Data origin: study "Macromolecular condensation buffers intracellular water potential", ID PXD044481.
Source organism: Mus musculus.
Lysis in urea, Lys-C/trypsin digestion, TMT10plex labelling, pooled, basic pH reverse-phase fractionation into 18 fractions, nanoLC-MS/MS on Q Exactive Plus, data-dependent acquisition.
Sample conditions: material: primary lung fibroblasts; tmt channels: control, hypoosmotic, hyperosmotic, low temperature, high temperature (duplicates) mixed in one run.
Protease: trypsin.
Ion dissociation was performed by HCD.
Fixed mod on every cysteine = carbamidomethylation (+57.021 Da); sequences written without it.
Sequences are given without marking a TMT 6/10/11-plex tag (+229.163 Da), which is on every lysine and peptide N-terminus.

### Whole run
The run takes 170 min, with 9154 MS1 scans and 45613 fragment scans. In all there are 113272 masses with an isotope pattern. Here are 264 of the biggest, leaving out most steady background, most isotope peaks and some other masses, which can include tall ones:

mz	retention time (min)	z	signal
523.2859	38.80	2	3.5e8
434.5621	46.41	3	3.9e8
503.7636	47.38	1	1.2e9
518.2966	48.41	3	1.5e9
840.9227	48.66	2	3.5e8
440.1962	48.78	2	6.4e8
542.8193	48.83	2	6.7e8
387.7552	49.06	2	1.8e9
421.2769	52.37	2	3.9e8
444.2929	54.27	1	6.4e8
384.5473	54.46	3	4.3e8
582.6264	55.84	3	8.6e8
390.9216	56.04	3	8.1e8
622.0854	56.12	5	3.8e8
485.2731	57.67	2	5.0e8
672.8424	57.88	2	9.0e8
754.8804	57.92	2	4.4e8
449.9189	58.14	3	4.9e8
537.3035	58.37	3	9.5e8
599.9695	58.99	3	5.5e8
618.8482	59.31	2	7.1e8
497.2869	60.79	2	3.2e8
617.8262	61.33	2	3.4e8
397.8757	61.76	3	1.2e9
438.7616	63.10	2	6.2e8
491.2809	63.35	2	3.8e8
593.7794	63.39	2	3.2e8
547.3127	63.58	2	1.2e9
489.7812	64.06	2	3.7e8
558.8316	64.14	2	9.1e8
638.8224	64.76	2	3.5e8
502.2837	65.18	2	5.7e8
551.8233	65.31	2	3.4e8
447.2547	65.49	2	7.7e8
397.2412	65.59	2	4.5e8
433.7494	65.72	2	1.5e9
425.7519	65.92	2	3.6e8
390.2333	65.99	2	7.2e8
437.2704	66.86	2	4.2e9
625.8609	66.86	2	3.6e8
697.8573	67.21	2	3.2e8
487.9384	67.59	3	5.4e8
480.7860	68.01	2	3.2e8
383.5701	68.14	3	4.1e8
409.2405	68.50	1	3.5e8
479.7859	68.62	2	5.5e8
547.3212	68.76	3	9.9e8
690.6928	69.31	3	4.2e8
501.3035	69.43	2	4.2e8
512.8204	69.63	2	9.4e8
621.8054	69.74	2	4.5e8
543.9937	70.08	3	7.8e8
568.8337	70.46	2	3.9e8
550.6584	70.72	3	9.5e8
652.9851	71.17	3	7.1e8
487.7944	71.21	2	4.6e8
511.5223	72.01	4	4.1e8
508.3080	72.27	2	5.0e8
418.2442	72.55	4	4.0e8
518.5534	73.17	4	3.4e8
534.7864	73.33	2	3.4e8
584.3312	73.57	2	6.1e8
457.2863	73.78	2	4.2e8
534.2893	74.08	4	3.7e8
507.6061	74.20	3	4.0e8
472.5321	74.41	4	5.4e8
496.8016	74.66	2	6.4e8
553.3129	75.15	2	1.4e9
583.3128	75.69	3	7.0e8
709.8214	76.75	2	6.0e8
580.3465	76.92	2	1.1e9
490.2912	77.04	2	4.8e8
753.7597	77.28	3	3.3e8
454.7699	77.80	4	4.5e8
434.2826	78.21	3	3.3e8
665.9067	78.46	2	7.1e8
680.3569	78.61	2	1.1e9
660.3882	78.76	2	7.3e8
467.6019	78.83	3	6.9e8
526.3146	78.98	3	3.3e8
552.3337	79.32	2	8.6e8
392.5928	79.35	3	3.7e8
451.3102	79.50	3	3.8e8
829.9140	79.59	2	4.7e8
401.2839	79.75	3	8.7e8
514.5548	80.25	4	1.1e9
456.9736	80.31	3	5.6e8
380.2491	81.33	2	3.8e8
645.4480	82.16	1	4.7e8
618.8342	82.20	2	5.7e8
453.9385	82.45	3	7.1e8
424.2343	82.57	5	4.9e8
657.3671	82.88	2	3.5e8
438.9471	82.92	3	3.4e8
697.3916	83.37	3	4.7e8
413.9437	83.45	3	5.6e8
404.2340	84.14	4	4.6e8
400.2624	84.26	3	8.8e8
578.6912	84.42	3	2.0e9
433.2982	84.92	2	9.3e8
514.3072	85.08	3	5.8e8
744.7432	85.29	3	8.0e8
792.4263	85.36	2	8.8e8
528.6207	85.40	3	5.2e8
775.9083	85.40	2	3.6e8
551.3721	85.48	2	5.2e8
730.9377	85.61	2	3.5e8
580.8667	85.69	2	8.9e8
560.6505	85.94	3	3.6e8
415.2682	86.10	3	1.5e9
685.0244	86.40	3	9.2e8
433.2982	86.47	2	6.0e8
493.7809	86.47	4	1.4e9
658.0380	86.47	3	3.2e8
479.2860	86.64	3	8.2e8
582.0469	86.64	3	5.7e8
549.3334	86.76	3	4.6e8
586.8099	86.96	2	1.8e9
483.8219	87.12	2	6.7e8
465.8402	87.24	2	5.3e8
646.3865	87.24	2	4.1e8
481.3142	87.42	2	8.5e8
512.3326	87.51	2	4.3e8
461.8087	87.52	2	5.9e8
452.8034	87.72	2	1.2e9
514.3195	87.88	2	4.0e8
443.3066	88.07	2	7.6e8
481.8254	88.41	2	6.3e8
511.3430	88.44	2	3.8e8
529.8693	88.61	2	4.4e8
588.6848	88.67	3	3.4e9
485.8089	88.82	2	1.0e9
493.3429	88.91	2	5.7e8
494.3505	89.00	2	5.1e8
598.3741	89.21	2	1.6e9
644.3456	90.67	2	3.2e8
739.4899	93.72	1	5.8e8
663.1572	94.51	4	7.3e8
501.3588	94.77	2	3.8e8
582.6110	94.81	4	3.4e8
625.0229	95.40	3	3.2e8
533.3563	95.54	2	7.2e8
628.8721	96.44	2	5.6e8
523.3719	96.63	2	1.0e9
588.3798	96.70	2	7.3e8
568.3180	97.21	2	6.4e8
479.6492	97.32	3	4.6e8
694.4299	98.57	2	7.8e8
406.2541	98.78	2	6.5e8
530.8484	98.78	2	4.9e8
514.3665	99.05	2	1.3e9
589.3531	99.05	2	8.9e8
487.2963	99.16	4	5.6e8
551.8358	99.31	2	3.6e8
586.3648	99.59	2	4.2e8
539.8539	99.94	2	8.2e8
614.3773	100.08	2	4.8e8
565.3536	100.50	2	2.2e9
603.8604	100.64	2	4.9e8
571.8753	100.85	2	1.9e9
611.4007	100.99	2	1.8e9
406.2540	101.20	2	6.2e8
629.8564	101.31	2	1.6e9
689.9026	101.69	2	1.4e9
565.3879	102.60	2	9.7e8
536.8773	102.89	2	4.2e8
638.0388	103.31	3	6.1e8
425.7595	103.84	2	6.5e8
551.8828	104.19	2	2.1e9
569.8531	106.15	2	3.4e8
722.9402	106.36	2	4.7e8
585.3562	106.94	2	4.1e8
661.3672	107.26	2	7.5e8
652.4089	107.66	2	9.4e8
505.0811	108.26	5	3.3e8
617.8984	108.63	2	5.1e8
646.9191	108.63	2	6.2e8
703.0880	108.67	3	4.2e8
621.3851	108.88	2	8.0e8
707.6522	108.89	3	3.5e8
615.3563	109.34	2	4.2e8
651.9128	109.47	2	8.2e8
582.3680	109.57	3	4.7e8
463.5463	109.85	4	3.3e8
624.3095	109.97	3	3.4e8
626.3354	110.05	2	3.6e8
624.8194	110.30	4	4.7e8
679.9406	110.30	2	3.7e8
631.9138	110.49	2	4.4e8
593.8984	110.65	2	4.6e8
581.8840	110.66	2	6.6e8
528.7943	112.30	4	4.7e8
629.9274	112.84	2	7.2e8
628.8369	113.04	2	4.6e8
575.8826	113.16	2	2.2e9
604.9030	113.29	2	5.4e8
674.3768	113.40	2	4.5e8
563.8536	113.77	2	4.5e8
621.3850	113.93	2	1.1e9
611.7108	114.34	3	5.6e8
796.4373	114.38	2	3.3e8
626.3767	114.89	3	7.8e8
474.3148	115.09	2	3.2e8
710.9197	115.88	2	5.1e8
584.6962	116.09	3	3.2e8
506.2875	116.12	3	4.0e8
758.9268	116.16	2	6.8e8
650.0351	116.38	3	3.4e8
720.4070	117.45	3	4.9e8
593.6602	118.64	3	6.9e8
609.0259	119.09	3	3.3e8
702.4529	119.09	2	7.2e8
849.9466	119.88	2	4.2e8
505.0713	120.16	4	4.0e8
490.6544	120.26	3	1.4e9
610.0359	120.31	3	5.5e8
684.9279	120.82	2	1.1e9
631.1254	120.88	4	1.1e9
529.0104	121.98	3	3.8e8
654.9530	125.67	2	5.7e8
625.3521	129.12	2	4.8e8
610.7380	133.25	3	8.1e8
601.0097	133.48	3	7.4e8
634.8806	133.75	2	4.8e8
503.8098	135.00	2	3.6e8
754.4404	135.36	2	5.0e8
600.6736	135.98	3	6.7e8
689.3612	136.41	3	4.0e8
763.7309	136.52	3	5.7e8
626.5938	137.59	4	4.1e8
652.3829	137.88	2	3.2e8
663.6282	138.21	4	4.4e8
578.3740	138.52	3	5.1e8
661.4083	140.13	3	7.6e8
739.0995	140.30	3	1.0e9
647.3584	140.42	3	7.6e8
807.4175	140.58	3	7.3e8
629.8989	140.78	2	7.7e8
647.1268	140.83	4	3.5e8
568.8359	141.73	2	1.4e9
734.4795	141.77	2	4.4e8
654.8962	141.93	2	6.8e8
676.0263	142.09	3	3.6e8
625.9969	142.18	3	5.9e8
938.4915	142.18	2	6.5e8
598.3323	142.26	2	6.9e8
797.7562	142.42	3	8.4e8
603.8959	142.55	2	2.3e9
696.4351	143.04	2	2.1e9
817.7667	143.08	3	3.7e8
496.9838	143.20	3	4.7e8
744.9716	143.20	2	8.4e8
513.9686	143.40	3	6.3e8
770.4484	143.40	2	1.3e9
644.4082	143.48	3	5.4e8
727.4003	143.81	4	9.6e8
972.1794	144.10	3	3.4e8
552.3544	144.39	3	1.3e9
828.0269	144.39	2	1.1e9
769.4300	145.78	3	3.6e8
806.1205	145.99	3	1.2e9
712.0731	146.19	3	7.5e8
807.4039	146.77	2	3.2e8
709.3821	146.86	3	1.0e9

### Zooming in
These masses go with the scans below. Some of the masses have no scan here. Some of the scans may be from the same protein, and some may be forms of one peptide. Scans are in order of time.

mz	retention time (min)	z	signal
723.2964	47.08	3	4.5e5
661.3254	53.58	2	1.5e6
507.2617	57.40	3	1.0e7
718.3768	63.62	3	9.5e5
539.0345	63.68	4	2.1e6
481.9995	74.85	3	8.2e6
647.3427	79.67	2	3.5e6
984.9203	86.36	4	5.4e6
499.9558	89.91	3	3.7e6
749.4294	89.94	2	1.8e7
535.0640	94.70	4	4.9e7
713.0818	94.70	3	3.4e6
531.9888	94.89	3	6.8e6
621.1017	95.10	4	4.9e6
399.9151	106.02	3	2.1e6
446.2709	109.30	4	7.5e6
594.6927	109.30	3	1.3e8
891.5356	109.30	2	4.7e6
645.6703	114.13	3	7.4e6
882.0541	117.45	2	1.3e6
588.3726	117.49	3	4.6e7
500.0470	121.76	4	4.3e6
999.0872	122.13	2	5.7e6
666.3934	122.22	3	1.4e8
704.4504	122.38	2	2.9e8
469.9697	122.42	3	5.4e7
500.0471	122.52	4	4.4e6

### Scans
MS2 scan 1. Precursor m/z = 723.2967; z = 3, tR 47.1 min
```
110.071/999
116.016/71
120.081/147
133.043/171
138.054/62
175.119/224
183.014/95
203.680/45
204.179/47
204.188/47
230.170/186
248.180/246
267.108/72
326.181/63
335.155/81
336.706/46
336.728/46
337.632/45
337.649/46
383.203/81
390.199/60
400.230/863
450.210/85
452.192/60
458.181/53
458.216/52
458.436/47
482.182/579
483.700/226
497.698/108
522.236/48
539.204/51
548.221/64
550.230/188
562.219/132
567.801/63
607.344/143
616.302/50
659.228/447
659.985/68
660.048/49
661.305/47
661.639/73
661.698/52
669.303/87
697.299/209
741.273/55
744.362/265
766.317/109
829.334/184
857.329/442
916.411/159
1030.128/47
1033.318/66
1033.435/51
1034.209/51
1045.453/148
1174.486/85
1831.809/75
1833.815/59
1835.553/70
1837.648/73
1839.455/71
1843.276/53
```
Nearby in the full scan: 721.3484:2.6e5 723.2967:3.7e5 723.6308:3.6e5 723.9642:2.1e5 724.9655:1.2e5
Interpretation: CCFCHEEGDGATDGPAR
Confidence: near certain
Protein: Histone-lysine N-methyltransferase 2D (Kmt2d, Q6PDK2)
Peaks accounted for:
- immonium H, 110.071
- immonium F, 120.081
- immonium C(cam), 133.043
- y1, 175.119
- whole tag, 230.170
- internal-HE, 267.108
- y3-NH3, 326.181
- y4-NH3, 383.203
- b1, 390.199
- y4, 400.230
- b5++, 497.698
- a2, 522.236
- b2, 550.230
- b6++, 562.219
- y6, 616.302
- a3, 669.303
- b3, 697.299
- b10++, 741.273
- y8, 744.362
- a4, 829.334
- b4, 857.329
- y10, 916.411
- y11, 1045.453
- y12, 1174.486

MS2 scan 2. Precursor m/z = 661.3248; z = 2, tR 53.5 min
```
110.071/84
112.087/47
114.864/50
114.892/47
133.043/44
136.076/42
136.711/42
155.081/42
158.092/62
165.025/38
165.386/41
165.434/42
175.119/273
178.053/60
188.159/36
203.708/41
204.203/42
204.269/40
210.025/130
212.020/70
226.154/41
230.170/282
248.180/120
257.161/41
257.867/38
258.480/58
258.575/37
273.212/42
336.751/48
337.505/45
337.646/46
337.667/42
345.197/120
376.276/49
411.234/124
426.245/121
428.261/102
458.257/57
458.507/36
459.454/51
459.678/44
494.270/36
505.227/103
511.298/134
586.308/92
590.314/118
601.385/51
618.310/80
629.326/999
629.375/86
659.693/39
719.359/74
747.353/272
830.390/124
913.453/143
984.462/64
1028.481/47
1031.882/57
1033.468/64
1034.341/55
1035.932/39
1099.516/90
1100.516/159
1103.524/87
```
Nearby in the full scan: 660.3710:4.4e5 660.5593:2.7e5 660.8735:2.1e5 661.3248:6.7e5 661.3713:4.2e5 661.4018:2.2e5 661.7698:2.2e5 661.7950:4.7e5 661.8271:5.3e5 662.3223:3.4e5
Interpretation: DCIEM[Oxidation]PGVR
Confidence: near certain
Protein: VIP36-like protein (Lman2l, P59481)
Peaks accounted for:
- immonium R-NH3, 112.087
- immonium C(cam), 133.043
- y1-NH3, 158.092
- y1, 175.119
- whole tag, 230.170
- y2-NH3, 257.161
- b1, 345.197
- y4-NH3, 411.234
- y4, 428.261
- b2, 505.227
- y5-CH4SO, 511.298
- a3, 590.314
- b3, 618.310
- precursor-CH4SO++, 629.326
- a4, 719.359
- b4, 747.353
- b5-CH4SO, 830.390
- y8-CH4SO, 913.453
- b7-CH4SO, 984.462

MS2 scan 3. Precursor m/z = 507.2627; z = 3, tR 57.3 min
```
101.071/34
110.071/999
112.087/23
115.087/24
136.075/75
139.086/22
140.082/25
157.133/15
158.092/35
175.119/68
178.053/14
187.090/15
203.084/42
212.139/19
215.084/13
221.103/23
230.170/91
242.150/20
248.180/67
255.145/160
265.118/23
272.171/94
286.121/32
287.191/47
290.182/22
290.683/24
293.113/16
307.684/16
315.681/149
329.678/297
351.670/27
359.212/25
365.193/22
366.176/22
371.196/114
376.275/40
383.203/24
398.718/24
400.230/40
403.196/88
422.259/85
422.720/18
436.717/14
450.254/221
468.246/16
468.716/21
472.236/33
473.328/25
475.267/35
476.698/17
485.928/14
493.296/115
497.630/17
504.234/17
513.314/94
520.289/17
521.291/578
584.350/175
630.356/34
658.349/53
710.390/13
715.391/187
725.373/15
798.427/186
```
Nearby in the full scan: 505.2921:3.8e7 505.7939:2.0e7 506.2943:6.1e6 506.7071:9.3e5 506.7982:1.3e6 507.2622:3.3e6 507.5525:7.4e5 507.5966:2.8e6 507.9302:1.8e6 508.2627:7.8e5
Interpretation: GYAHM[Oxidation]MAIQPR
Confidence: near certain
Protein: Laminin subunit alpha-5 (Lama5, Q61001)
Peaks accounted for:
- immonium Q, 101.071
- immonium H, 110.071
- immonium R-NH3, 112.087
- immonium Y, 136.075
- y1-NH3, 158.092
- y1, 175.119
- internal-MA, 203.084
- whole tag, 230.170
- internal-IQ, 242.150
- y2-NH3, 255.145
- y2, 272.171
- b1, 287.191
- b4++, 329.678
- y3-NH3, 383.203
- y3, 400.230
- b5++, 403.196
- a2, 422.259
- b2, 450.254
- b6++, 468.716
- precursor-CH4SO+++, 485.928
- a3, 493.296
- b7++, 504.234
- y4, 513.314
- b3, 521.291
- y5, 584.350
- a4, 630.356
- b4, 658.349
- y6, 715.391
- y7-CH4SO, 798.427

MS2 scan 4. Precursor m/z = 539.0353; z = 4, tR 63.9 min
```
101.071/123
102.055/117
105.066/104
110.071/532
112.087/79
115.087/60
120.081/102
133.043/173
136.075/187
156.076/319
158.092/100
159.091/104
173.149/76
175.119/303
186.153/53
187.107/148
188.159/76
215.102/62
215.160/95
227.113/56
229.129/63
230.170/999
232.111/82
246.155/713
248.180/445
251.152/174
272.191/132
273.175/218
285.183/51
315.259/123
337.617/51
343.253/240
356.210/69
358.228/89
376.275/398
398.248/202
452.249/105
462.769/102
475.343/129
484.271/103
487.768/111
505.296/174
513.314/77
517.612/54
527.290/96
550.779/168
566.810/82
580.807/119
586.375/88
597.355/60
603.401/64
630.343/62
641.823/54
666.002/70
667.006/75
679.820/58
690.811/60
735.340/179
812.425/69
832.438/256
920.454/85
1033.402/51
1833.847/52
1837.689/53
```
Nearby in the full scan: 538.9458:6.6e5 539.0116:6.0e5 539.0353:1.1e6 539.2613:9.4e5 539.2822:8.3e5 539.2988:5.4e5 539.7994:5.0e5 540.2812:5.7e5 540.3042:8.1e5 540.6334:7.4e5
Interpretation: RDIQENDEEAVQVK, carrying a sodium ion in place of a proton (+21.982 Da) at an undetermined site
Confidence: very likely
Protein: 26S proteasome non-ATPase regulatory subunit 11 (Psmd11, Q8BG32)
Peaks accounted for:
- immonium Q, 101.071
- immonium E, 102.055
- immonium R-NH3, 112.087
- whole tag, 230.170
- b2++, 251.152
- y1, 376.275
- y6++, 462.769
- y2, 475.343
- b2-NH3, 484.271
- y7++, 527.290
- b7++, 550.779
- y3-NH3, 586.375
- b3-NH3, 597.355
- y3, 603.401
- y9++, 641.823
- b9++, 690.811

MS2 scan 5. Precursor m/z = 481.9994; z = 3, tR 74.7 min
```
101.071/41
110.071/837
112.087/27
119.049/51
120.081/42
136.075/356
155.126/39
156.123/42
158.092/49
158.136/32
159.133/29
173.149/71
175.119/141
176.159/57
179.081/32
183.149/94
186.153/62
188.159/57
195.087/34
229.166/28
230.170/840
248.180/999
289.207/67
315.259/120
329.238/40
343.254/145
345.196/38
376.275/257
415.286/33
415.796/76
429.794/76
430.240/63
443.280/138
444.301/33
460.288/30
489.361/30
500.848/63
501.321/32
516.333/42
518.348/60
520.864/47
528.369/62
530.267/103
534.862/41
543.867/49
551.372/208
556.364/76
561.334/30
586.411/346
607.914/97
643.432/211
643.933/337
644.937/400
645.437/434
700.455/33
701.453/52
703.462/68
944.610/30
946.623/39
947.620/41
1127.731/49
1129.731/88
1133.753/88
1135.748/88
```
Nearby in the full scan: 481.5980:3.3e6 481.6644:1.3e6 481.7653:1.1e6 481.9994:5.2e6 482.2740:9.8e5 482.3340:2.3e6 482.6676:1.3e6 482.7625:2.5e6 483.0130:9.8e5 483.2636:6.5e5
Interpretation: ITGKPIK
Confidence: near certain
Protein: Pigment epithelium-derived factor (SERPINF1, Q95121, Bos taurus), a common contaminant
Peaks accounted for:
- whole tag, 230.170
- a1, 315.259
- b1, 343.254
- y1, 376.275
- b4++, 429.794
- b2, 444.301
- y2, 489.361
- y5++, 500.848
- b3, 501.321
- b6++, 534.862
- y6++, 551.372
- y3, 586.411

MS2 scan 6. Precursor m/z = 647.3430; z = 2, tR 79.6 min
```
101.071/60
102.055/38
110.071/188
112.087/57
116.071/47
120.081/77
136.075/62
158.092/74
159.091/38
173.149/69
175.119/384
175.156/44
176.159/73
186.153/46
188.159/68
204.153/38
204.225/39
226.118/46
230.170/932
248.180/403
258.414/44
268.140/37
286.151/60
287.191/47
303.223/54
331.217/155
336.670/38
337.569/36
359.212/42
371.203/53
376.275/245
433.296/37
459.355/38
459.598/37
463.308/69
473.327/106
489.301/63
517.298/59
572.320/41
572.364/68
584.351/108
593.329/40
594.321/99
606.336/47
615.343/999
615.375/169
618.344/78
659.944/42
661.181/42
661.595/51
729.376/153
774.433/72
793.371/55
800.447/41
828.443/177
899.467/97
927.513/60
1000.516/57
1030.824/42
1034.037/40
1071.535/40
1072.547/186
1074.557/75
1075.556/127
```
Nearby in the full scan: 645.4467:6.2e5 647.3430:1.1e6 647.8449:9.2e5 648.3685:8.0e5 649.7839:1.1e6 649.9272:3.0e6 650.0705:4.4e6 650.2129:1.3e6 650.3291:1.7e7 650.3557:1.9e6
Interpretation: TWEM[Oxidation]VVQR
Confidence: very likely
Protein: Laminin subunit alpha-5 (Lama5, Q61001)
Peaks accounted for:
- immonium Q, 101.071
- immonium E, 102.055
- immonium R-NH3, 112.087
- y1-NH3, 158.092
- immonium W, 159.091
- y1, 175.119
- whole tag, 230.170
- y2-NH3, 286.151
- a1, 303.223
- b1, 331.217
- a2, 489.301
- b2, 517.298
- y5-CH4SO, 584.351
- precursor-CH4SO++, 615.343
- a3, 618.344
- b4-CH4SO, 729.376
- b4, 793.371
- b5-CH4SO, 828.443
- b6-CH4SO, 927.513

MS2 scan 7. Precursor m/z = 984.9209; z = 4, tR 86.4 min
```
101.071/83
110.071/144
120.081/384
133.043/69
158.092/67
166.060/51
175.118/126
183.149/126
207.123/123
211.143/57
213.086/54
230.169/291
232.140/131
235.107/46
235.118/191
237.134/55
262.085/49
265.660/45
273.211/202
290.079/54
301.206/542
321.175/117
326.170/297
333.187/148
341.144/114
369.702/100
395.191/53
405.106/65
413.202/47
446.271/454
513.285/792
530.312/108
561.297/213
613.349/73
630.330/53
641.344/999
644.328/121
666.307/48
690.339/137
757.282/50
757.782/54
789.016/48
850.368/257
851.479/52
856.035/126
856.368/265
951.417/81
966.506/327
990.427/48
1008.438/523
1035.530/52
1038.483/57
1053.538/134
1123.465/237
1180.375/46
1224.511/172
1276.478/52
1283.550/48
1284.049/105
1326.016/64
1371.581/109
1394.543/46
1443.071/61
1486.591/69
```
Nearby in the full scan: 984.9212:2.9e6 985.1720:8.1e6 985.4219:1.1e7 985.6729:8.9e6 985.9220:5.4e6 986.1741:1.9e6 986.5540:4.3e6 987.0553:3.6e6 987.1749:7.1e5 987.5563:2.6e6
Interpretation: APDQPLDSPHVCRPCDCESDFTDGTCEDLTGR
Confidence: near certain
Protein: Laminin subunit alpha-5 (Lama5, Q61001)
Peaks accounted for:
- immonium Q, 101.071
- immonium H, 110.071
- immonium F, 120.081
- immonium C(cam), 133.043
- y1-NH3, 158.092
- y1, 175.118
- internal-PL-CO, 183.149
- internal-PH-CO, 207.123
- internal-PL, 211.143
- internal-PD, 213.086
- whole tag, 230.169
- y2, 232.140
- internal-PH, 235.118
- internal-HV, 237.134
- internal-TC, 262.085
- a1, 273.211
- internal-CE, 290.079
- b1, 301.206
- internal-PLD, 326.170
- y3, 333.187
- internal-PDQ, 341.144
- internal-DCE, 405.106
- internal-PLDS, 413.202
- y4, 446.271
- b3, 513.285
- y5, 561.297
- a4, 613.349
- b4, 641.344
- b10++, 644.328
- internal-PDQPLD, 666.307
- y6, 690.339
- y7, 850.368
- b6, 851.479
- b20+++, 856.035
- b20+++ iso1, 856.368
- y8, 951.417
- b7, 966.506
- y9-H2O, 990.427
- y9, 1008.438
- b8-H2O, 1035.530
- b8, 1053.538
- y10, 1123.465
- y11, 1224.511
- b20++, 1283.550
- b20++ iso1, 1284.049
- y12, 1371.581

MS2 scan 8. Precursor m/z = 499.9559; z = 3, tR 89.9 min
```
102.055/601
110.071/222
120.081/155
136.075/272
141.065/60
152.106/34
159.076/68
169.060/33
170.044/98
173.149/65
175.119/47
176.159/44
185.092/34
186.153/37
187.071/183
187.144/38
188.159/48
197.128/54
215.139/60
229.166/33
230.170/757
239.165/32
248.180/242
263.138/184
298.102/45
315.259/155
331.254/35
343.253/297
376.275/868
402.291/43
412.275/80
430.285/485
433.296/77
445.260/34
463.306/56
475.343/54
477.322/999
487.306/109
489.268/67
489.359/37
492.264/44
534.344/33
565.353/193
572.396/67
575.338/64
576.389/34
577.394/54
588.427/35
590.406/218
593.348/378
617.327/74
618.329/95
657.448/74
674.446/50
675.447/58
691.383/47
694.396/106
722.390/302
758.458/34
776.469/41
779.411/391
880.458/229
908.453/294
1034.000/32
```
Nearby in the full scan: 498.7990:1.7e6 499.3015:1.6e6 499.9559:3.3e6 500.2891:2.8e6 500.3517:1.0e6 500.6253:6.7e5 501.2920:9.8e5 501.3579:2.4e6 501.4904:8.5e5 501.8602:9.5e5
Interpretation: LSYEGELTK
Confidence: near certain
Protein: Pigment epithelium-derived factor (SERPINF1, Q95121, Bos taurus), a common contaminant
Peaks accounted for:
- immonium E, 102.055
- immonium Y, 136.075
- internal-EG-CO, 159.076
- internal-EG-H2O, 169.060
- internal-EG, 187.071
- internal-LT-CO, 187.144
- internal-LT-H2O, 197.128
- internal-LT, 215.139
- whole tag, 230.170
- y2++, 239.165
- a1, 315.259
- b1, 343.253
- y1, 376.275
- a2, 402.291
- b2-H2O, 412.275
- b2, 430.285
- y2, 477.322
- a3, 565.353
- y3-H2O, 572.396
- b3-H2O, 575.338
- y3, 590.406
- b3, 593.348
- a4, 694.396
- b4, 722.390
- y5-H2O, 758.458
- y5, 776.469
- b5, 779.411
- a6, 880.458
- b6, 908.453

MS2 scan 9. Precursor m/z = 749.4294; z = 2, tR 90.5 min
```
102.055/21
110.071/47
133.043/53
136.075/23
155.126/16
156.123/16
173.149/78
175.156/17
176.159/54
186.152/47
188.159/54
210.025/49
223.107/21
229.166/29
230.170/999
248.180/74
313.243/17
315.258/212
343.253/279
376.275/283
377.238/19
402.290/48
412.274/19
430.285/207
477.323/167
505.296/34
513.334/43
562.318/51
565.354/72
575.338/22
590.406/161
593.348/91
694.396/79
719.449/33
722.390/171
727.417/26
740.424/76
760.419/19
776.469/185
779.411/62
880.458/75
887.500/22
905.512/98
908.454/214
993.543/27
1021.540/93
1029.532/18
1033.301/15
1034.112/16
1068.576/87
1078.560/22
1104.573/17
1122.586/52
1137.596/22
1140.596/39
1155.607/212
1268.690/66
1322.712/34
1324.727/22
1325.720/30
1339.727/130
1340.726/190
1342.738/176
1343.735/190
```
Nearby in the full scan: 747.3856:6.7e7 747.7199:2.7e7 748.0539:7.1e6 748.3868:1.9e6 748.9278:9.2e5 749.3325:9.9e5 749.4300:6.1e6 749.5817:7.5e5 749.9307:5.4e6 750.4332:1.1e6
Same neutral mass as scan 8, at another charge. The peaks in common include that scan's b3, b4, b5, b6, y1, y2, y3 and y5.
Interpretation: LSYEGELTK
Confidence: near certain
Protein: Pigment epithelium-derived factor (SERPINF1, Q95121, Bos taurus), a common contaminant
Peaks accounted for:
- immonium E, 102.055
- immonium Y, 136.075
- whole tag, 230.170
- a1, 315.258
- b1, 343.253
- y1, 376.275
- a2, 402.290
- b2-H2O, 412.274
- b2, 430.285
- y2, 477.323
- a3, 565.354
- b3-H2O, 575.338
- y3, 590.406
- b3, 593.348
- a4, 694.396
- y4, 719.449
- b4, 722.390
- precursor-H2O++, 740.424
- y5, 776.469
- b5, 779.411
- a6, 880.458
- y6-H2O, 887.500
- y6, 905.512
- b6, 908.454
- a7, 993.543
- b7, 1021.540
- y7, 1068.576
- b8-H2O, 1104.573
- b8, 1122.586
- y8-H2O, 1137.596
- y8, 1155.607

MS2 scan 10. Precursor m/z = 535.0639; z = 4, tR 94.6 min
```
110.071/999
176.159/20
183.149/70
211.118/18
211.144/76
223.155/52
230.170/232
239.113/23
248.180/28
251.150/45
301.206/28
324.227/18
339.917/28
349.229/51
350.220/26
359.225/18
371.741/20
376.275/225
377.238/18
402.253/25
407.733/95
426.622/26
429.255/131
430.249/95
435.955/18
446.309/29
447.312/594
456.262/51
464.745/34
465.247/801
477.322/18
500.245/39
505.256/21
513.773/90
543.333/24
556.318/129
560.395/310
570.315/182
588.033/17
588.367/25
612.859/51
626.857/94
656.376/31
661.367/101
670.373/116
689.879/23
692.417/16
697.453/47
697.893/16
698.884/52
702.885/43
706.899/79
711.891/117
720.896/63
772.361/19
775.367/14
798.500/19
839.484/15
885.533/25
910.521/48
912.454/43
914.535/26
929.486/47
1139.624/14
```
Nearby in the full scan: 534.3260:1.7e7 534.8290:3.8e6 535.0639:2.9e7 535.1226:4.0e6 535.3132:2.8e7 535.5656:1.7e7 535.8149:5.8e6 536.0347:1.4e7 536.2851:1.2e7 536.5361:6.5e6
Interpretation: AELRDDPIISTHLAK
Confidence: near certain
Protein: 26S proteasome non-ATPase regulatory subunit 11 (Psmd11, Q8BG32)
Peaks accounted for:
- immonium H, 110.071
- internal-PI-CO, 183.149
- internal-TH-CO, 211.118
- internal-PI, 211.144
- internal-HL-CO, 223.155
- whole tag, 230.170
- internal-TH, 239.113
- internal-HL, 251.150
- b1, 301.206
- internal-PII, 324.227
- y4++, 349.229
- b4++, 350.220
- y1, 376.275
- a2, 402.253
- b5++, 407.733
- b2, 430.249
- y2, 447.312
- b6++, 465.247
- internal-LRDD, 500.245
- b7-NH3++, 505.256
- b7++, 513.773
- b3, 543.333
- y3, 560.395
- b8++, 570.315
- b9++, 626.857
- b10-H2O++, 661.367
- b10++, 670.373
- y4, 697.453
- b11-H2O++, 711.891
- b11++, 720.896
- y5, 798.500
- y6, 885.533
- b6-NH3, 912.454
- b6, 929.486
- b8, 1139.624

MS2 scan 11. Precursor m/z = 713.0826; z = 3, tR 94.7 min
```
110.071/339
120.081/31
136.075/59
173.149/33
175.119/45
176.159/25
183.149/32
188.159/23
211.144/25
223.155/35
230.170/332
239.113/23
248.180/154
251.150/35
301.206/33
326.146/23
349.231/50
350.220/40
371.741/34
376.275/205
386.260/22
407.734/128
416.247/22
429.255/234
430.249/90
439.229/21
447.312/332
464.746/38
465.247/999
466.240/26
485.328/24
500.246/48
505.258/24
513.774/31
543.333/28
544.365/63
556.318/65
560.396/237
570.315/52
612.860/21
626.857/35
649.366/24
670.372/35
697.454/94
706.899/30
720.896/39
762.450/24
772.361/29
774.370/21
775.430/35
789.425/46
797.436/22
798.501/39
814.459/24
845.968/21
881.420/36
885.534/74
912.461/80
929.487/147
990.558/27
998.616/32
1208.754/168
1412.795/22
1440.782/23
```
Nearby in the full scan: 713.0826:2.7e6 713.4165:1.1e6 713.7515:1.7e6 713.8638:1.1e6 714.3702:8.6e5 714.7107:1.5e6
Same neutral mass as scan 10, in a different charge state and at about the same time. The peaks in common include that scan's b11++, y1, y2, y3, y4, y4++, y5 and y6.
Interpretation: AELRDDPIISTHLAK
Confidence: near certain
Protein: 26S proteasome non-ATPase regulatory subunit 11 (Psmd11, Q8BG32)
Peaks accounted for:
- immonium H, 110.071
- internal-PI-CO, 183.149
- internal-PI, 211.144
- internal-HL-CO, 223.155
- whole tag, 230.170
- internal-TH, 239.113
- internal-HL, 251.150
- b1, 301.206
- internal-STH, 326.146
- y4++, 349.231
- b4++, 350.220
- y1, 376.275
- b5++, 407.734
- b2, 430.249
- internal-ISTH, 439.229
- y2, 447.312
- b6++, 465.247
- internal-LRDD, 500.246
- b7-NH3++, 505.258
- b7++, 513.774
- b3, 543.333
- y3, 560.396
- b8++, 570.315
- b9++, 626.857
- internal-PIISTH, 649.366
- b10++, 670.372
- y4, 697.454
- b11++, 720.896
- b12++, 789.425
- b5-NH3, 797.436
- y5, 798.501
- b5, 814.459
- b13++, 845.968
- y6, 885.534
- b6-NH3, 912.461
- b6, 929.487
- y7, 998.616
- y9, 1208.754
- a11, 1412.795
- b11, 1440.782

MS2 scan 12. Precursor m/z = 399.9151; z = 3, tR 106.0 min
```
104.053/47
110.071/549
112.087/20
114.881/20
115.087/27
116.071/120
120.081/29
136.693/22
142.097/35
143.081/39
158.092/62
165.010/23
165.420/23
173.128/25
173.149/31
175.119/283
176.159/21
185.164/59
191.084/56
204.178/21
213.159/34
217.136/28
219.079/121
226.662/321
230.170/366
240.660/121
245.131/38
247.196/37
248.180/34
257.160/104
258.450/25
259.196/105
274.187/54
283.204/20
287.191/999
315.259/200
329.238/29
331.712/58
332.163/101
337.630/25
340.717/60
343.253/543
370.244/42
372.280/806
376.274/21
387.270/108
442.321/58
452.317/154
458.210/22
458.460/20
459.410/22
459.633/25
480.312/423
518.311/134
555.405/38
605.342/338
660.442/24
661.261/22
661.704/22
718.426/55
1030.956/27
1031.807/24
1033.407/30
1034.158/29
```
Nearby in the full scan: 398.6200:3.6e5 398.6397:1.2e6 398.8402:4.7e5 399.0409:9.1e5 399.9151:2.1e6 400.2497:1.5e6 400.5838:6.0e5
Interpretation: LHLSMLVR
Confidence: near certain
Protein: Laminin subunit alpha-5 (Lama5, Q61001)
Peaks accounted for:
- immonium M, 104.053
- immonium H, 110.071
- immonium R-NH3, 112.087
- y1-NH3, 158.092
- y1, 175.119
- internal-LV-CO, 185.164
- internal-SM-CO, 191.084
- internal-LV, 213.159
- internal-ML-CO, 217.136
- internal-SM, 219.079
- whole tag, 230.170
- b2++, 240.660
- internal-ML, 245.131
- y2-NH3, 257.160
- y2, 274.187
- a1, 315.259
- b4-H2O++, 331.712
- internal-LSM, 332.163
- b4++, 340.717
- b1, 343.253
- y3-NH3, 370.244
- y3, 387.270
- a2, 452.317
- b2, 480.312
- y4, 518.311
- y5, 605.342
- y6, 718.426

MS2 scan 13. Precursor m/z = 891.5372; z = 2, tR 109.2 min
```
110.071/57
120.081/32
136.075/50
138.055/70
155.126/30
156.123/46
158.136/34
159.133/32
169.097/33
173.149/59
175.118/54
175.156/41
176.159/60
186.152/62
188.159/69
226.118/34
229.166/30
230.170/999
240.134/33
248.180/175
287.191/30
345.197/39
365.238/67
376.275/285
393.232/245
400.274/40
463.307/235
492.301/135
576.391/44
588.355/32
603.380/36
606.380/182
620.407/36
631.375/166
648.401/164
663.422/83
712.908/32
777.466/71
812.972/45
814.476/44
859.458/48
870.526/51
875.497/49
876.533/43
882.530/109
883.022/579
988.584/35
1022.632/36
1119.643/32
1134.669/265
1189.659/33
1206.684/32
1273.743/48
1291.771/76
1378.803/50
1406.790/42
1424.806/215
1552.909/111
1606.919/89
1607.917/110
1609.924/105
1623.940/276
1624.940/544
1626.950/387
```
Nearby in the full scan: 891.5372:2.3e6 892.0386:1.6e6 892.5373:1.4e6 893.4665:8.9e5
Interpretation: YVRPFLNSISK
Confidence: near certain
Protein: 26S proteasome non-ATPase regulatory subunit 11 (Psmd11, Q8BG32)
Peaks accounted for:
- immonium F, 120.081
- immonium Y, 136.075
- whole tag, 230.170
- a1, 365.238
- y1, 376.275
- b1, 393.232
- y2, 463.307
- b2, 492.301
- y3, 576.391
- a3, 620.407
- b3-NH3, 631.375
- b3, 648.401
- y4, 663.422
- y5, 777.466
- b5-NH3, 875.497
- precursor-H2O++, 882.530
- precursor-NH3++, 883.022
- b6-NH3, 988.584
- b7, 1119.643
- y8, 1134.669
- b8-NH3, 1189.659
- b8, 1206.684
- y9-NH3, 1273.743
- a10, 1378.803
- b10, 1406.790

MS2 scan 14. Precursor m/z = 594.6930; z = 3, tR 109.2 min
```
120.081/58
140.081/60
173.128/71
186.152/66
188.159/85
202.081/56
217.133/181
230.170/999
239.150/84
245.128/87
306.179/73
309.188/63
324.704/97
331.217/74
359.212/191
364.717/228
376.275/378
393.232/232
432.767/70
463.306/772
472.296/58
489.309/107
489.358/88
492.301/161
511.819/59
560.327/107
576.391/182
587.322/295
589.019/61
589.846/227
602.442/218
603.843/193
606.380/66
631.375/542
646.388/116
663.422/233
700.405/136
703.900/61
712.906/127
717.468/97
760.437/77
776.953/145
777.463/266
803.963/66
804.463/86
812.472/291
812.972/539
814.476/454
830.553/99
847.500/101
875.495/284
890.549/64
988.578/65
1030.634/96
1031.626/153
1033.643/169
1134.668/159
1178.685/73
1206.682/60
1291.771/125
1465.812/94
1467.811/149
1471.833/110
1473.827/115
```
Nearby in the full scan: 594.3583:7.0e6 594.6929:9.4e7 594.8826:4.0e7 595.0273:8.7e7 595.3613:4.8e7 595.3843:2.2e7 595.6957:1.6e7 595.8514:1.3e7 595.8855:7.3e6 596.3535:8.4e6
The same neutral mass as scan 13, at another charge and at about the same time. Recurring here: scan 13's b2, b8, y1, y2, y3, y4, y5 and y8.
Interpretation: YVRPFLNSISK
Confidence: near certain
Protein: 26S proteasome non-ATPase regulatory subunit 11 (Psmd11, Q8BG32)
Peaks accounted for:
- immonium F, 120.081
- internal-NS, 202.081
- internal-PF-CO, 217.133
- whole tag, 230.170
- internal-PF, 245.128
- b3++, 324.704
- b4-NH3++, 364.717
- y1, 376.275
- b1, 393.232
- y2, 463.306
- b2, 492.301
- b7++, 560.327
- y3, 576.391
- precursor-NH3+++, 589.019
- b8++, 603.843
- b3-NH3, 631.375
- y4, 663.422
- b10++, 703.900
- y5-NH3, 760.437
- y5, 777.463
- b5-NH3, 875.495
- y6, 890.549
- b6-NH3, 988.578
- y8, 1134.668
- a8, 1178.685
- b8, 1206.682

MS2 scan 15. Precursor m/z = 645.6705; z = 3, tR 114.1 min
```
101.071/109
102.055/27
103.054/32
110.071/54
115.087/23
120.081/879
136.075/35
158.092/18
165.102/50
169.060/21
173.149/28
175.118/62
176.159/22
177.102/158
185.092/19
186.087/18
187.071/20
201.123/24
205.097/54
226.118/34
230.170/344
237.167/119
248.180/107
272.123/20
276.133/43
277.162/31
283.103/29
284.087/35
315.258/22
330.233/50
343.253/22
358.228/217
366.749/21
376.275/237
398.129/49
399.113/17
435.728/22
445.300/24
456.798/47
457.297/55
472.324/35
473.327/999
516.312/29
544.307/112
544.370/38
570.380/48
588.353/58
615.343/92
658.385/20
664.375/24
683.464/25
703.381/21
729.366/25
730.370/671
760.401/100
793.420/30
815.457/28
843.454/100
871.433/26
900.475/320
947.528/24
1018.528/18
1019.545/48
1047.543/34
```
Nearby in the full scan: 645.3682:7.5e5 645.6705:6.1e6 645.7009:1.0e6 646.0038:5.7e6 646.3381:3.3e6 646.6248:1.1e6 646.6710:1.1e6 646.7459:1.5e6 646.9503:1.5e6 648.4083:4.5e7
Interpretation: QWADIGFQGDDPK
Confidence: near certain
Protein: ELMO domain-containing protein 2 (Elmod2, Q8BGF6)
Peaks accounted for:
- immonium Q, 101.071
- immonium F, 120.081
- internal-QG-CO, 158.092
- internal-GF-CO, 177.102
- internal-QG, 186.087
- internal-AD, 187.071
- internal-GF, 205.097
- whole tag, 230.170
- y2++, 237.167
- internal-FQ, 276.133
- a1, 330.233
- b1, 358.228
- y1, 376.275
- y6-H2O++, 435.728
- y2, 473.327
- a2, 516.312
- b2, 544.307
- y3, 588.353
- b3, 615.343
- y4, 703.381
- b4, 730.370
- y5, 760.401
- a5, 815.457
- b5, 843.454
- y6-NH3, 871.433
- b6, 900.475
- a7, 1019.545
- b7, 1047.543

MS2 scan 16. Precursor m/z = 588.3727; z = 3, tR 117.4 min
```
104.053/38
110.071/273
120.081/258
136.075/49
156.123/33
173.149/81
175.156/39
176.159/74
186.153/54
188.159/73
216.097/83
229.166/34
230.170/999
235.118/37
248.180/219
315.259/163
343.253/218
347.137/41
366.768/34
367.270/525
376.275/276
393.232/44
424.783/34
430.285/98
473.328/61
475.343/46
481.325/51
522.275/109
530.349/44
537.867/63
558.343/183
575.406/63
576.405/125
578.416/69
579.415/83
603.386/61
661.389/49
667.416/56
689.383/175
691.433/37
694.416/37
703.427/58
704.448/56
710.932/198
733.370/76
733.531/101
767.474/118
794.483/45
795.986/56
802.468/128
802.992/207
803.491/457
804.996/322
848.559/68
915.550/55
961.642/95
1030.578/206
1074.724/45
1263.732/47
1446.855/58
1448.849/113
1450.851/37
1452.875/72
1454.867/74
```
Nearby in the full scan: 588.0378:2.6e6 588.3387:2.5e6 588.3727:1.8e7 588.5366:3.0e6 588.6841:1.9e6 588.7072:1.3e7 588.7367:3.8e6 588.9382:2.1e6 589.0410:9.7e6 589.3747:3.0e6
Interpretation: LSQMILDKK
Confidence: near certain
Protein: 26S proteasome non-ATPase regulatory subunit 11 (Psmd11, Q8BG32)
Peaks accounted for:
- immonium M, 104.053
- whole tag, 230.170
- a1, 315.259
- b1, 343.253
- internal-SQM, 347.137
- y2++, 367.270
- y1, 376.275
- y3++, 424.783
- b2, 430.285
- y4++, 481.325
- a3, 530.349
- y5++, 537.867
- b3, 558.343
- y6++, 603.386
- a4, 661.389
- y7++, 667.416
- b4, 689.383
- b8++, 694.416
- y8++, 710.932
- y2, 733.531
- b5, 802.468
- y3, 848.559
- b6, 915.550
- y4, 961.642
- b7, 1030.578
- y5, 1074.724

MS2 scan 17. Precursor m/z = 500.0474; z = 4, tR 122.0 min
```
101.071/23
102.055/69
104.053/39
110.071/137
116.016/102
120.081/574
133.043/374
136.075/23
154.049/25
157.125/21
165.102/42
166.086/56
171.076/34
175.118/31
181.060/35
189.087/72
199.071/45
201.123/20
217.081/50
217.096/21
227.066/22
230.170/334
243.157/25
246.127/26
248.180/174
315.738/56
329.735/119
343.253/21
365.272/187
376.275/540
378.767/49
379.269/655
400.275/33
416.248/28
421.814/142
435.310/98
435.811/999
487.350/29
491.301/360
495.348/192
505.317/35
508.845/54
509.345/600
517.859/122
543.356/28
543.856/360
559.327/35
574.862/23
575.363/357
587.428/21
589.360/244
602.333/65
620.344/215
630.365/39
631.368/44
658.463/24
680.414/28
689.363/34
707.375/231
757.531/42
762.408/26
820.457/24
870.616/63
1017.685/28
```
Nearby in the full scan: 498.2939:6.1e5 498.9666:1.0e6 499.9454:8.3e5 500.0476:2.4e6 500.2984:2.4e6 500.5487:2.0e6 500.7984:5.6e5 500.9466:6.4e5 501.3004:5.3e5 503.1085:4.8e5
Interpretation: KAVLFCLSEDK
Confidence: near certain
Protein: Cofilin-1 (Cfl1, P18760)
Peaks accounted for:
- immonium E, 102.055
- immonium F, 120.081
- immonium C(cam), 133.043
- internal-SE-CO, 189.087
- internal-SE-H2O, 199.071
- internal-LS, 201.123
- internal-SE, 217.081
- whole tag, 230.170
- b2++, 329.735
- y1, 376.275
- b3++, 379.269
- b4++, 435.811
- y2, 491.301
- b5++, 509.345
- b1, 587.428
- b6++, 589.360
- y3-H2O, 602.333
- y3, 620.344
- b2, 658.463
- b8-H2O++, 680.414
- y4-H2O, 689.363
- y4, 707.375
- b3, 757.531
- y5, 820.457
- b4, 870.616
- b5, 1017.685

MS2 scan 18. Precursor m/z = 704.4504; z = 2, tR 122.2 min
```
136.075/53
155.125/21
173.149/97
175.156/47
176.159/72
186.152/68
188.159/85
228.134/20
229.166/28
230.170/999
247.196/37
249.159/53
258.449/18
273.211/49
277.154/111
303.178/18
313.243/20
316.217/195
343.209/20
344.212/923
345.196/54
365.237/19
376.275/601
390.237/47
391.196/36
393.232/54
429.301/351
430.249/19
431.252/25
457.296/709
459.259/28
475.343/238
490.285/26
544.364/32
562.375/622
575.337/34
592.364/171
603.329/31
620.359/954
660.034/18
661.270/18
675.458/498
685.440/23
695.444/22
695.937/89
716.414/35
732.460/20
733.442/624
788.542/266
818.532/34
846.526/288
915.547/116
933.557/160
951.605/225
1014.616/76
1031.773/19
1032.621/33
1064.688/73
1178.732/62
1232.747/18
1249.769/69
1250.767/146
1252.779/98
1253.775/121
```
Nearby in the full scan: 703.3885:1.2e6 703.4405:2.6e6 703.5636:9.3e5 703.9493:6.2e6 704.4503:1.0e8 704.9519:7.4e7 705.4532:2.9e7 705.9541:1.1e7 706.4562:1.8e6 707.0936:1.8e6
Interpretation: NLYIISVK
Confidence: near certain
Protein: Large ribosomal subunit protein uL14 (Rpl23, P62830)
Peaks accounted for:
- immonium Y, 136.075
- whole tag, 230.170
- internal-LY-CO, 249.159
- internal-LY, 277.154
- a1, 316.217
- b1, 344.212
- y1, 376.275
- internal-LYI, 390.237
- a2, 429.301
- b2, 457.296
- y2, 475.343
- y3-H2O, 544.364
- y3, 562.375
- a3, 592.364
- b3-NH3, 603.329
- b3, 620.359
- y4, 675.458
- precursor-H2O++, 695.444
- precursor-NH3++, 695.937
- b4-NH3, 716.414
- b4, 733.442
- y5, 788.542
- a5, 818.532
- b5, 846.526
- b6-H2O, 915.547
- b6, 933.557
- y6, 951.605
- b7-H2O, 1014.616
- b7, 1032.621
- y7, 1064.688

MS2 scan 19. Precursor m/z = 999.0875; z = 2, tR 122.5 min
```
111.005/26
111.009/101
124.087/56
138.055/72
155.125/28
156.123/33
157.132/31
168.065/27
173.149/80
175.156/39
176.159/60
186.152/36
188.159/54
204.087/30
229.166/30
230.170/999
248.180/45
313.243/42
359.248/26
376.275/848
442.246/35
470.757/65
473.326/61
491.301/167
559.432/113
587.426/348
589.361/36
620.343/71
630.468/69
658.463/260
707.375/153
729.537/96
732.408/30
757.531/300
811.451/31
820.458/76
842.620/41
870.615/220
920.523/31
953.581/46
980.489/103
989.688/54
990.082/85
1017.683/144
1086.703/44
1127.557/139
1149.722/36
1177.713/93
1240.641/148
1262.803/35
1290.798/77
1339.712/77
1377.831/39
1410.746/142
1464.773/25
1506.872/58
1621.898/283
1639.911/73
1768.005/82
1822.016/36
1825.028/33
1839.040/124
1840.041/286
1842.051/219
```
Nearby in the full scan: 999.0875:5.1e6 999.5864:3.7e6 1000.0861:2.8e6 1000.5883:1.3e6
Same neutral mass as scan 17, in a different charge state and at about the same time. Recurring here: that scan's b4, b5, b6++, y1, y2, y3, y4 and y5.
Interpretation: KAVLFCLSEDK
Confidence: near certain
Protein: Cofilin-1 (Cfl1, P18760)
Peaks accounted for:
- whole tag, 230.170
- y1-NH3, 359.248
- y1, 376.275
- y2, 491.301
- a1, 559.432
- b1, 587.426
- b6++, 589.361
- y3, 620.343
- a2, 630.468
- b2, 658.463
- y4, 707.375
- a3, 729.537
- b3, 757.531
- b10++, 811.451
- y5, 820.458
- a4, 842.620
- b4, 870.615
- y6, 980.489
- a5, 989.688
- precursor-H2O++, 990.082
- b5, 1017.683
- y7, 1127.557
- a6, 1149.722
- b6, 1177.713
- y8, 1240.641
- a7, 1262.803
- b7, 1290.798
- y9, 1339.712
- b8, 1377.831
- y10, 1410.746
- b9, 1506.872
- b10, 1621.898

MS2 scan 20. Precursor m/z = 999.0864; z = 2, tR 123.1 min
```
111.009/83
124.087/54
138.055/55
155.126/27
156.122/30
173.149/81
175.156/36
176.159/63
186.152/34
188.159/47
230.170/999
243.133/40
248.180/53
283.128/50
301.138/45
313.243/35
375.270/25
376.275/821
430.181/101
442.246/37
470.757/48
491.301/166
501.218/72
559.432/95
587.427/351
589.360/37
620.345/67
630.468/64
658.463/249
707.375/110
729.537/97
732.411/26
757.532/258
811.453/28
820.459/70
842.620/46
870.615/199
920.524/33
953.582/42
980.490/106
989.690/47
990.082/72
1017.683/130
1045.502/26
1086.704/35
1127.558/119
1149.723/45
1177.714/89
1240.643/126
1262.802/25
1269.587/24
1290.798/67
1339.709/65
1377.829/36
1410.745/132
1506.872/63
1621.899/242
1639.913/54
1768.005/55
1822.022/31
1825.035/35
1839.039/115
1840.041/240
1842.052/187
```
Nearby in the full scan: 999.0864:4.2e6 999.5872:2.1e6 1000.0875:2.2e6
Same precursor as scan 19. The peaks in common include scan 19's y3, y4, y5, y6, y7, y8, y9 and y10.
Interpretation: KAVLFCLSEDK
Confidence: near certain
Protein: Cofilin-1 (Cfl1, P18760)
Peaks accounted for:
- whole tag, 230.170
- y1, 376.275
- y2, 491.301
- a1, 559.432
- b1, 587.427
- b6++, 589.360
- y3, 620.345
- a2, 630.468
- b2, 658.463
- y4, 707.375
- a3, 729.537
- b3, 757.532
- b10++, 811.453
- y5, 820.459
- a4, 842.620
- b4, 870.615
- y6, 980.490
- a5, 989.690
- precursor-H2O++, 990.082
- b5, 1017.683
- y7, 1127.558
- a6, 1149.723
- b6, 1177.714
- y8, 1240.643
- a7, 1262.802
- b7, 1290.798
- y9, 1339.709
- b8, 1377.829
- y10, 1410.745
- b9, 1506.872
- b10, 1621.899

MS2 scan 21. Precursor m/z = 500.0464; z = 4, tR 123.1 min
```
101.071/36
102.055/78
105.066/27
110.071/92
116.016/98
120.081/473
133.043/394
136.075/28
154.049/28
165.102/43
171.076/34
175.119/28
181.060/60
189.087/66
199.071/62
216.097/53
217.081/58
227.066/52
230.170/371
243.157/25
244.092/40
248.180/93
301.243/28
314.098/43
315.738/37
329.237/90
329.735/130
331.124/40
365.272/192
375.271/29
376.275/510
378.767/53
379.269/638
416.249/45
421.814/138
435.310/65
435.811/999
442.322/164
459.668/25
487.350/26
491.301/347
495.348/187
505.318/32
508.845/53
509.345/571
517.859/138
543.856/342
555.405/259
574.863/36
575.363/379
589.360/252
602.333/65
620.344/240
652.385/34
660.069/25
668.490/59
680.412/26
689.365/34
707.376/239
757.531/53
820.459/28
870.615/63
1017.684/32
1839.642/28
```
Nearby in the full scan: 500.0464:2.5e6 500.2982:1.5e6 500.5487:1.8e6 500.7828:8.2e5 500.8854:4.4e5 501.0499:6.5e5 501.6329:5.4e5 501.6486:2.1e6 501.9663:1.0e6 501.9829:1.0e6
The same neutral mass as scan 20, in a different charge state and at about the same time. Recurring here: that scan's b4, b5, b6++, y1, y2, y3, y4 and y5.
Interpretation: KAVLFCLSEDK
Confidence: near certain
Protein: Cofilin-1 (Cfl1, P18760)
Peaks accounted for:
- immonium E, 102.055
- immonium F, 120.081
- immonium C(cam), 133.043
- internal-SE-CO, 189.087
- internal-SE-H2O, 199.071
- internal-SE, 217.081
- whole tag, 230.170
- b2++, 329.735
- y1, 376.275
- b3++, 379.269
- b4++, 435.811
- y2, 491.301
- b5++, 509.345
- b6++, 589.360
- y3-H2O, 602.333
- y3, 620.344
- b8-H2O++, 680.412
- y4-H2O, 689.365
- y4, 707.376
- b3, 757.531
- y5, 820.459
- b4, 870.615
- b5, 1017.684

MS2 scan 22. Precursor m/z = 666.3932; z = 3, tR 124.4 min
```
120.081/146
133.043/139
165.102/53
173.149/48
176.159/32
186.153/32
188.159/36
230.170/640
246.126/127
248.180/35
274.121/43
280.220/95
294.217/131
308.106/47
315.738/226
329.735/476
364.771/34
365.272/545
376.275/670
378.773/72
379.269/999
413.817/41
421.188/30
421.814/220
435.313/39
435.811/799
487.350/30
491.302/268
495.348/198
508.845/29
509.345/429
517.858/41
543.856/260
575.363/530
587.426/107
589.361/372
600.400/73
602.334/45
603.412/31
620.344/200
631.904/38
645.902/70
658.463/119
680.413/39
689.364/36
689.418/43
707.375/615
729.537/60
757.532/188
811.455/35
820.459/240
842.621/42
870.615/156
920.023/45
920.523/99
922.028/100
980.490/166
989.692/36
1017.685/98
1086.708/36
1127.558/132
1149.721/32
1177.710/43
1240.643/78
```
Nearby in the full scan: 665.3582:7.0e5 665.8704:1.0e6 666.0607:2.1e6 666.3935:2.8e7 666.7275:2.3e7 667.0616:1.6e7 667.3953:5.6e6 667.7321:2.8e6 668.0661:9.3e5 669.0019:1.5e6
The same neutral mass as scan 20, in a different charge state. Recurring here: scan 20's y1, y2, y3, y4, y5, y6, y7 and y8.
Interpretation: KAVLFCLSEDK
Confidence: near certain
Protein: Cofilin-1 (Cfl1, P18760)
Peaks accounted for:
- immonium F, 120.081
- immonium C(cam), 133.043
- whole tag, 230.170
- internal-CL-CO, 246.126
- internal-CL, 274.121
- b1++, 294.217
- internal-FC, 308.106
- b2++, 329.735
- y1, 376.275
- b3++, 379.269
- internal-LFC, 421.188
- b4++, 435.811
- y2, 491.302
- b5++, 509.345
- b1, 587.426
- b6++, 589.361
- y3-H2O, 602.334
- y3, 620.344
- b7++, 645.902
- b2, 658.463
- b8-H2O++, 680.413
- y4-H2O, 689.364
- b8++, 689.418
- y4, 707.375
- a3, 729.537
- b3, 757.532
- b10++, 811.455
- y5, 820.459
- a4, 842.621
- b4, 870.615
- y6, 980.490
- a5, 989.692
- b5, 1017.685
- y7, 1127.558
- a6, 1149.721
- b6, 1177.710
- y8, 1240.643

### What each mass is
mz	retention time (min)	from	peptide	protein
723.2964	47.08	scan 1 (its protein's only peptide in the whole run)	CCFCHEEGDGATDGPAR	Kmt2d (rests on one peptide)
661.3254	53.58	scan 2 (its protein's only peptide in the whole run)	DCIEM[Oxidation]PGVR	Lman2l (rests on one peptide)
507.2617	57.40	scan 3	GYAHM[Oxidation]MAIQPR	Lama5
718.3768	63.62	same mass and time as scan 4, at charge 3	RDIQENDEEAVQVK + a sodium ion in place of a proton (+21.982 Da) (site open)	Psmd11
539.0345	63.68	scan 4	RDIQENDEEAVQVK plus a sodium ion in place of a proton (+21.982 Da), site not determined	Psmd11
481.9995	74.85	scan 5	ITGKPIK	SERPINF1 of Bos taurus, a contaminant
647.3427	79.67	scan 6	TWEM[Oxidation]VVQR	Lama5
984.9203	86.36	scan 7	APDQPLDSPHVCRPCDCESDFTDGTCEDLTGR	Lama5
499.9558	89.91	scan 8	LSYEGELTK	SERPINF1 of Bos taurus, a contaminant
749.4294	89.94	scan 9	LSYEGELTK	SERPINF1 of Bos taurus, a contaminant
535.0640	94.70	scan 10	AELRDDPIISTHLAK	Psmd11
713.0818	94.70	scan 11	AELRDDPIISTHLAK	Psmd11
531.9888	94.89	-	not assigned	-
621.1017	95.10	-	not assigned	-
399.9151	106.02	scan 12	LHLSMLVR	Lama5
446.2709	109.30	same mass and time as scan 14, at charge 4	YVRPFLNSISK	Psmd11
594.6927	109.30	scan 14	YVRPFLNSISK	Psmd11
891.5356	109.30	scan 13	YVRPFLNSISK	Psmd11
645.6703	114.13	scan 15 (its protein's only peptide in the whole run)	QWADIGFQGDDPK	Elmod2 (rests on one peptide)
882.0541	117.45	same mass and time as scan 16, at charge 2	LSQMILDKK	Psmd11
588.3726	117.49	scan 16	LSQMILDKK	Psmd11
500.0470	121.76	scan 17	KAVLFCLSEDK	Cfl1
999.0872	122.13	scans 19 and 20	KAVLFCLSEDK	Cfl1
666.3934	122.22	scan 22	KAVLFCLSEDK	Cfl1
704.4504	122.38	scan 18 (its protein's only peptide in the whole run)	NLYIISVK	Rpl23 (rests on one peptide)
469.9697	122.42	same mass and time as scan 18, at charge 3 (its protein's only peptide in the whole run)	NLYIISVK	Rpl23 (rests on one peptide)
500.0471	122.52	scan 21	KAVLFCLSEDK	Cfl1

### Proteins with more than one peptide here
- Scans 3, 6, 7 and 12: 4 peptides of Laminin subunit alpha-5 (Lama5, Q61001). These scans cover residues 420-451, 910-920, 2551-2558 and 3361-3368 of its 3718 residues.
- Scans 4, 10, 11, 13, 14 and 16: 4 peptides of 26S proteasome non-ATPase regulatory subunit 11 (Psmd11, Q8BG32). These scans cover residues 33-46, 72-82, 311-325 and 365-373 of its 422 residues.
- Scans 5, 8 and 9: 2 peptides of Pigment epithelium-derived factor (SERPINF1, Q95121, Bos taurus), a common contaminant. These scans cover residues 317-325 and 344-350 of its 416 residues.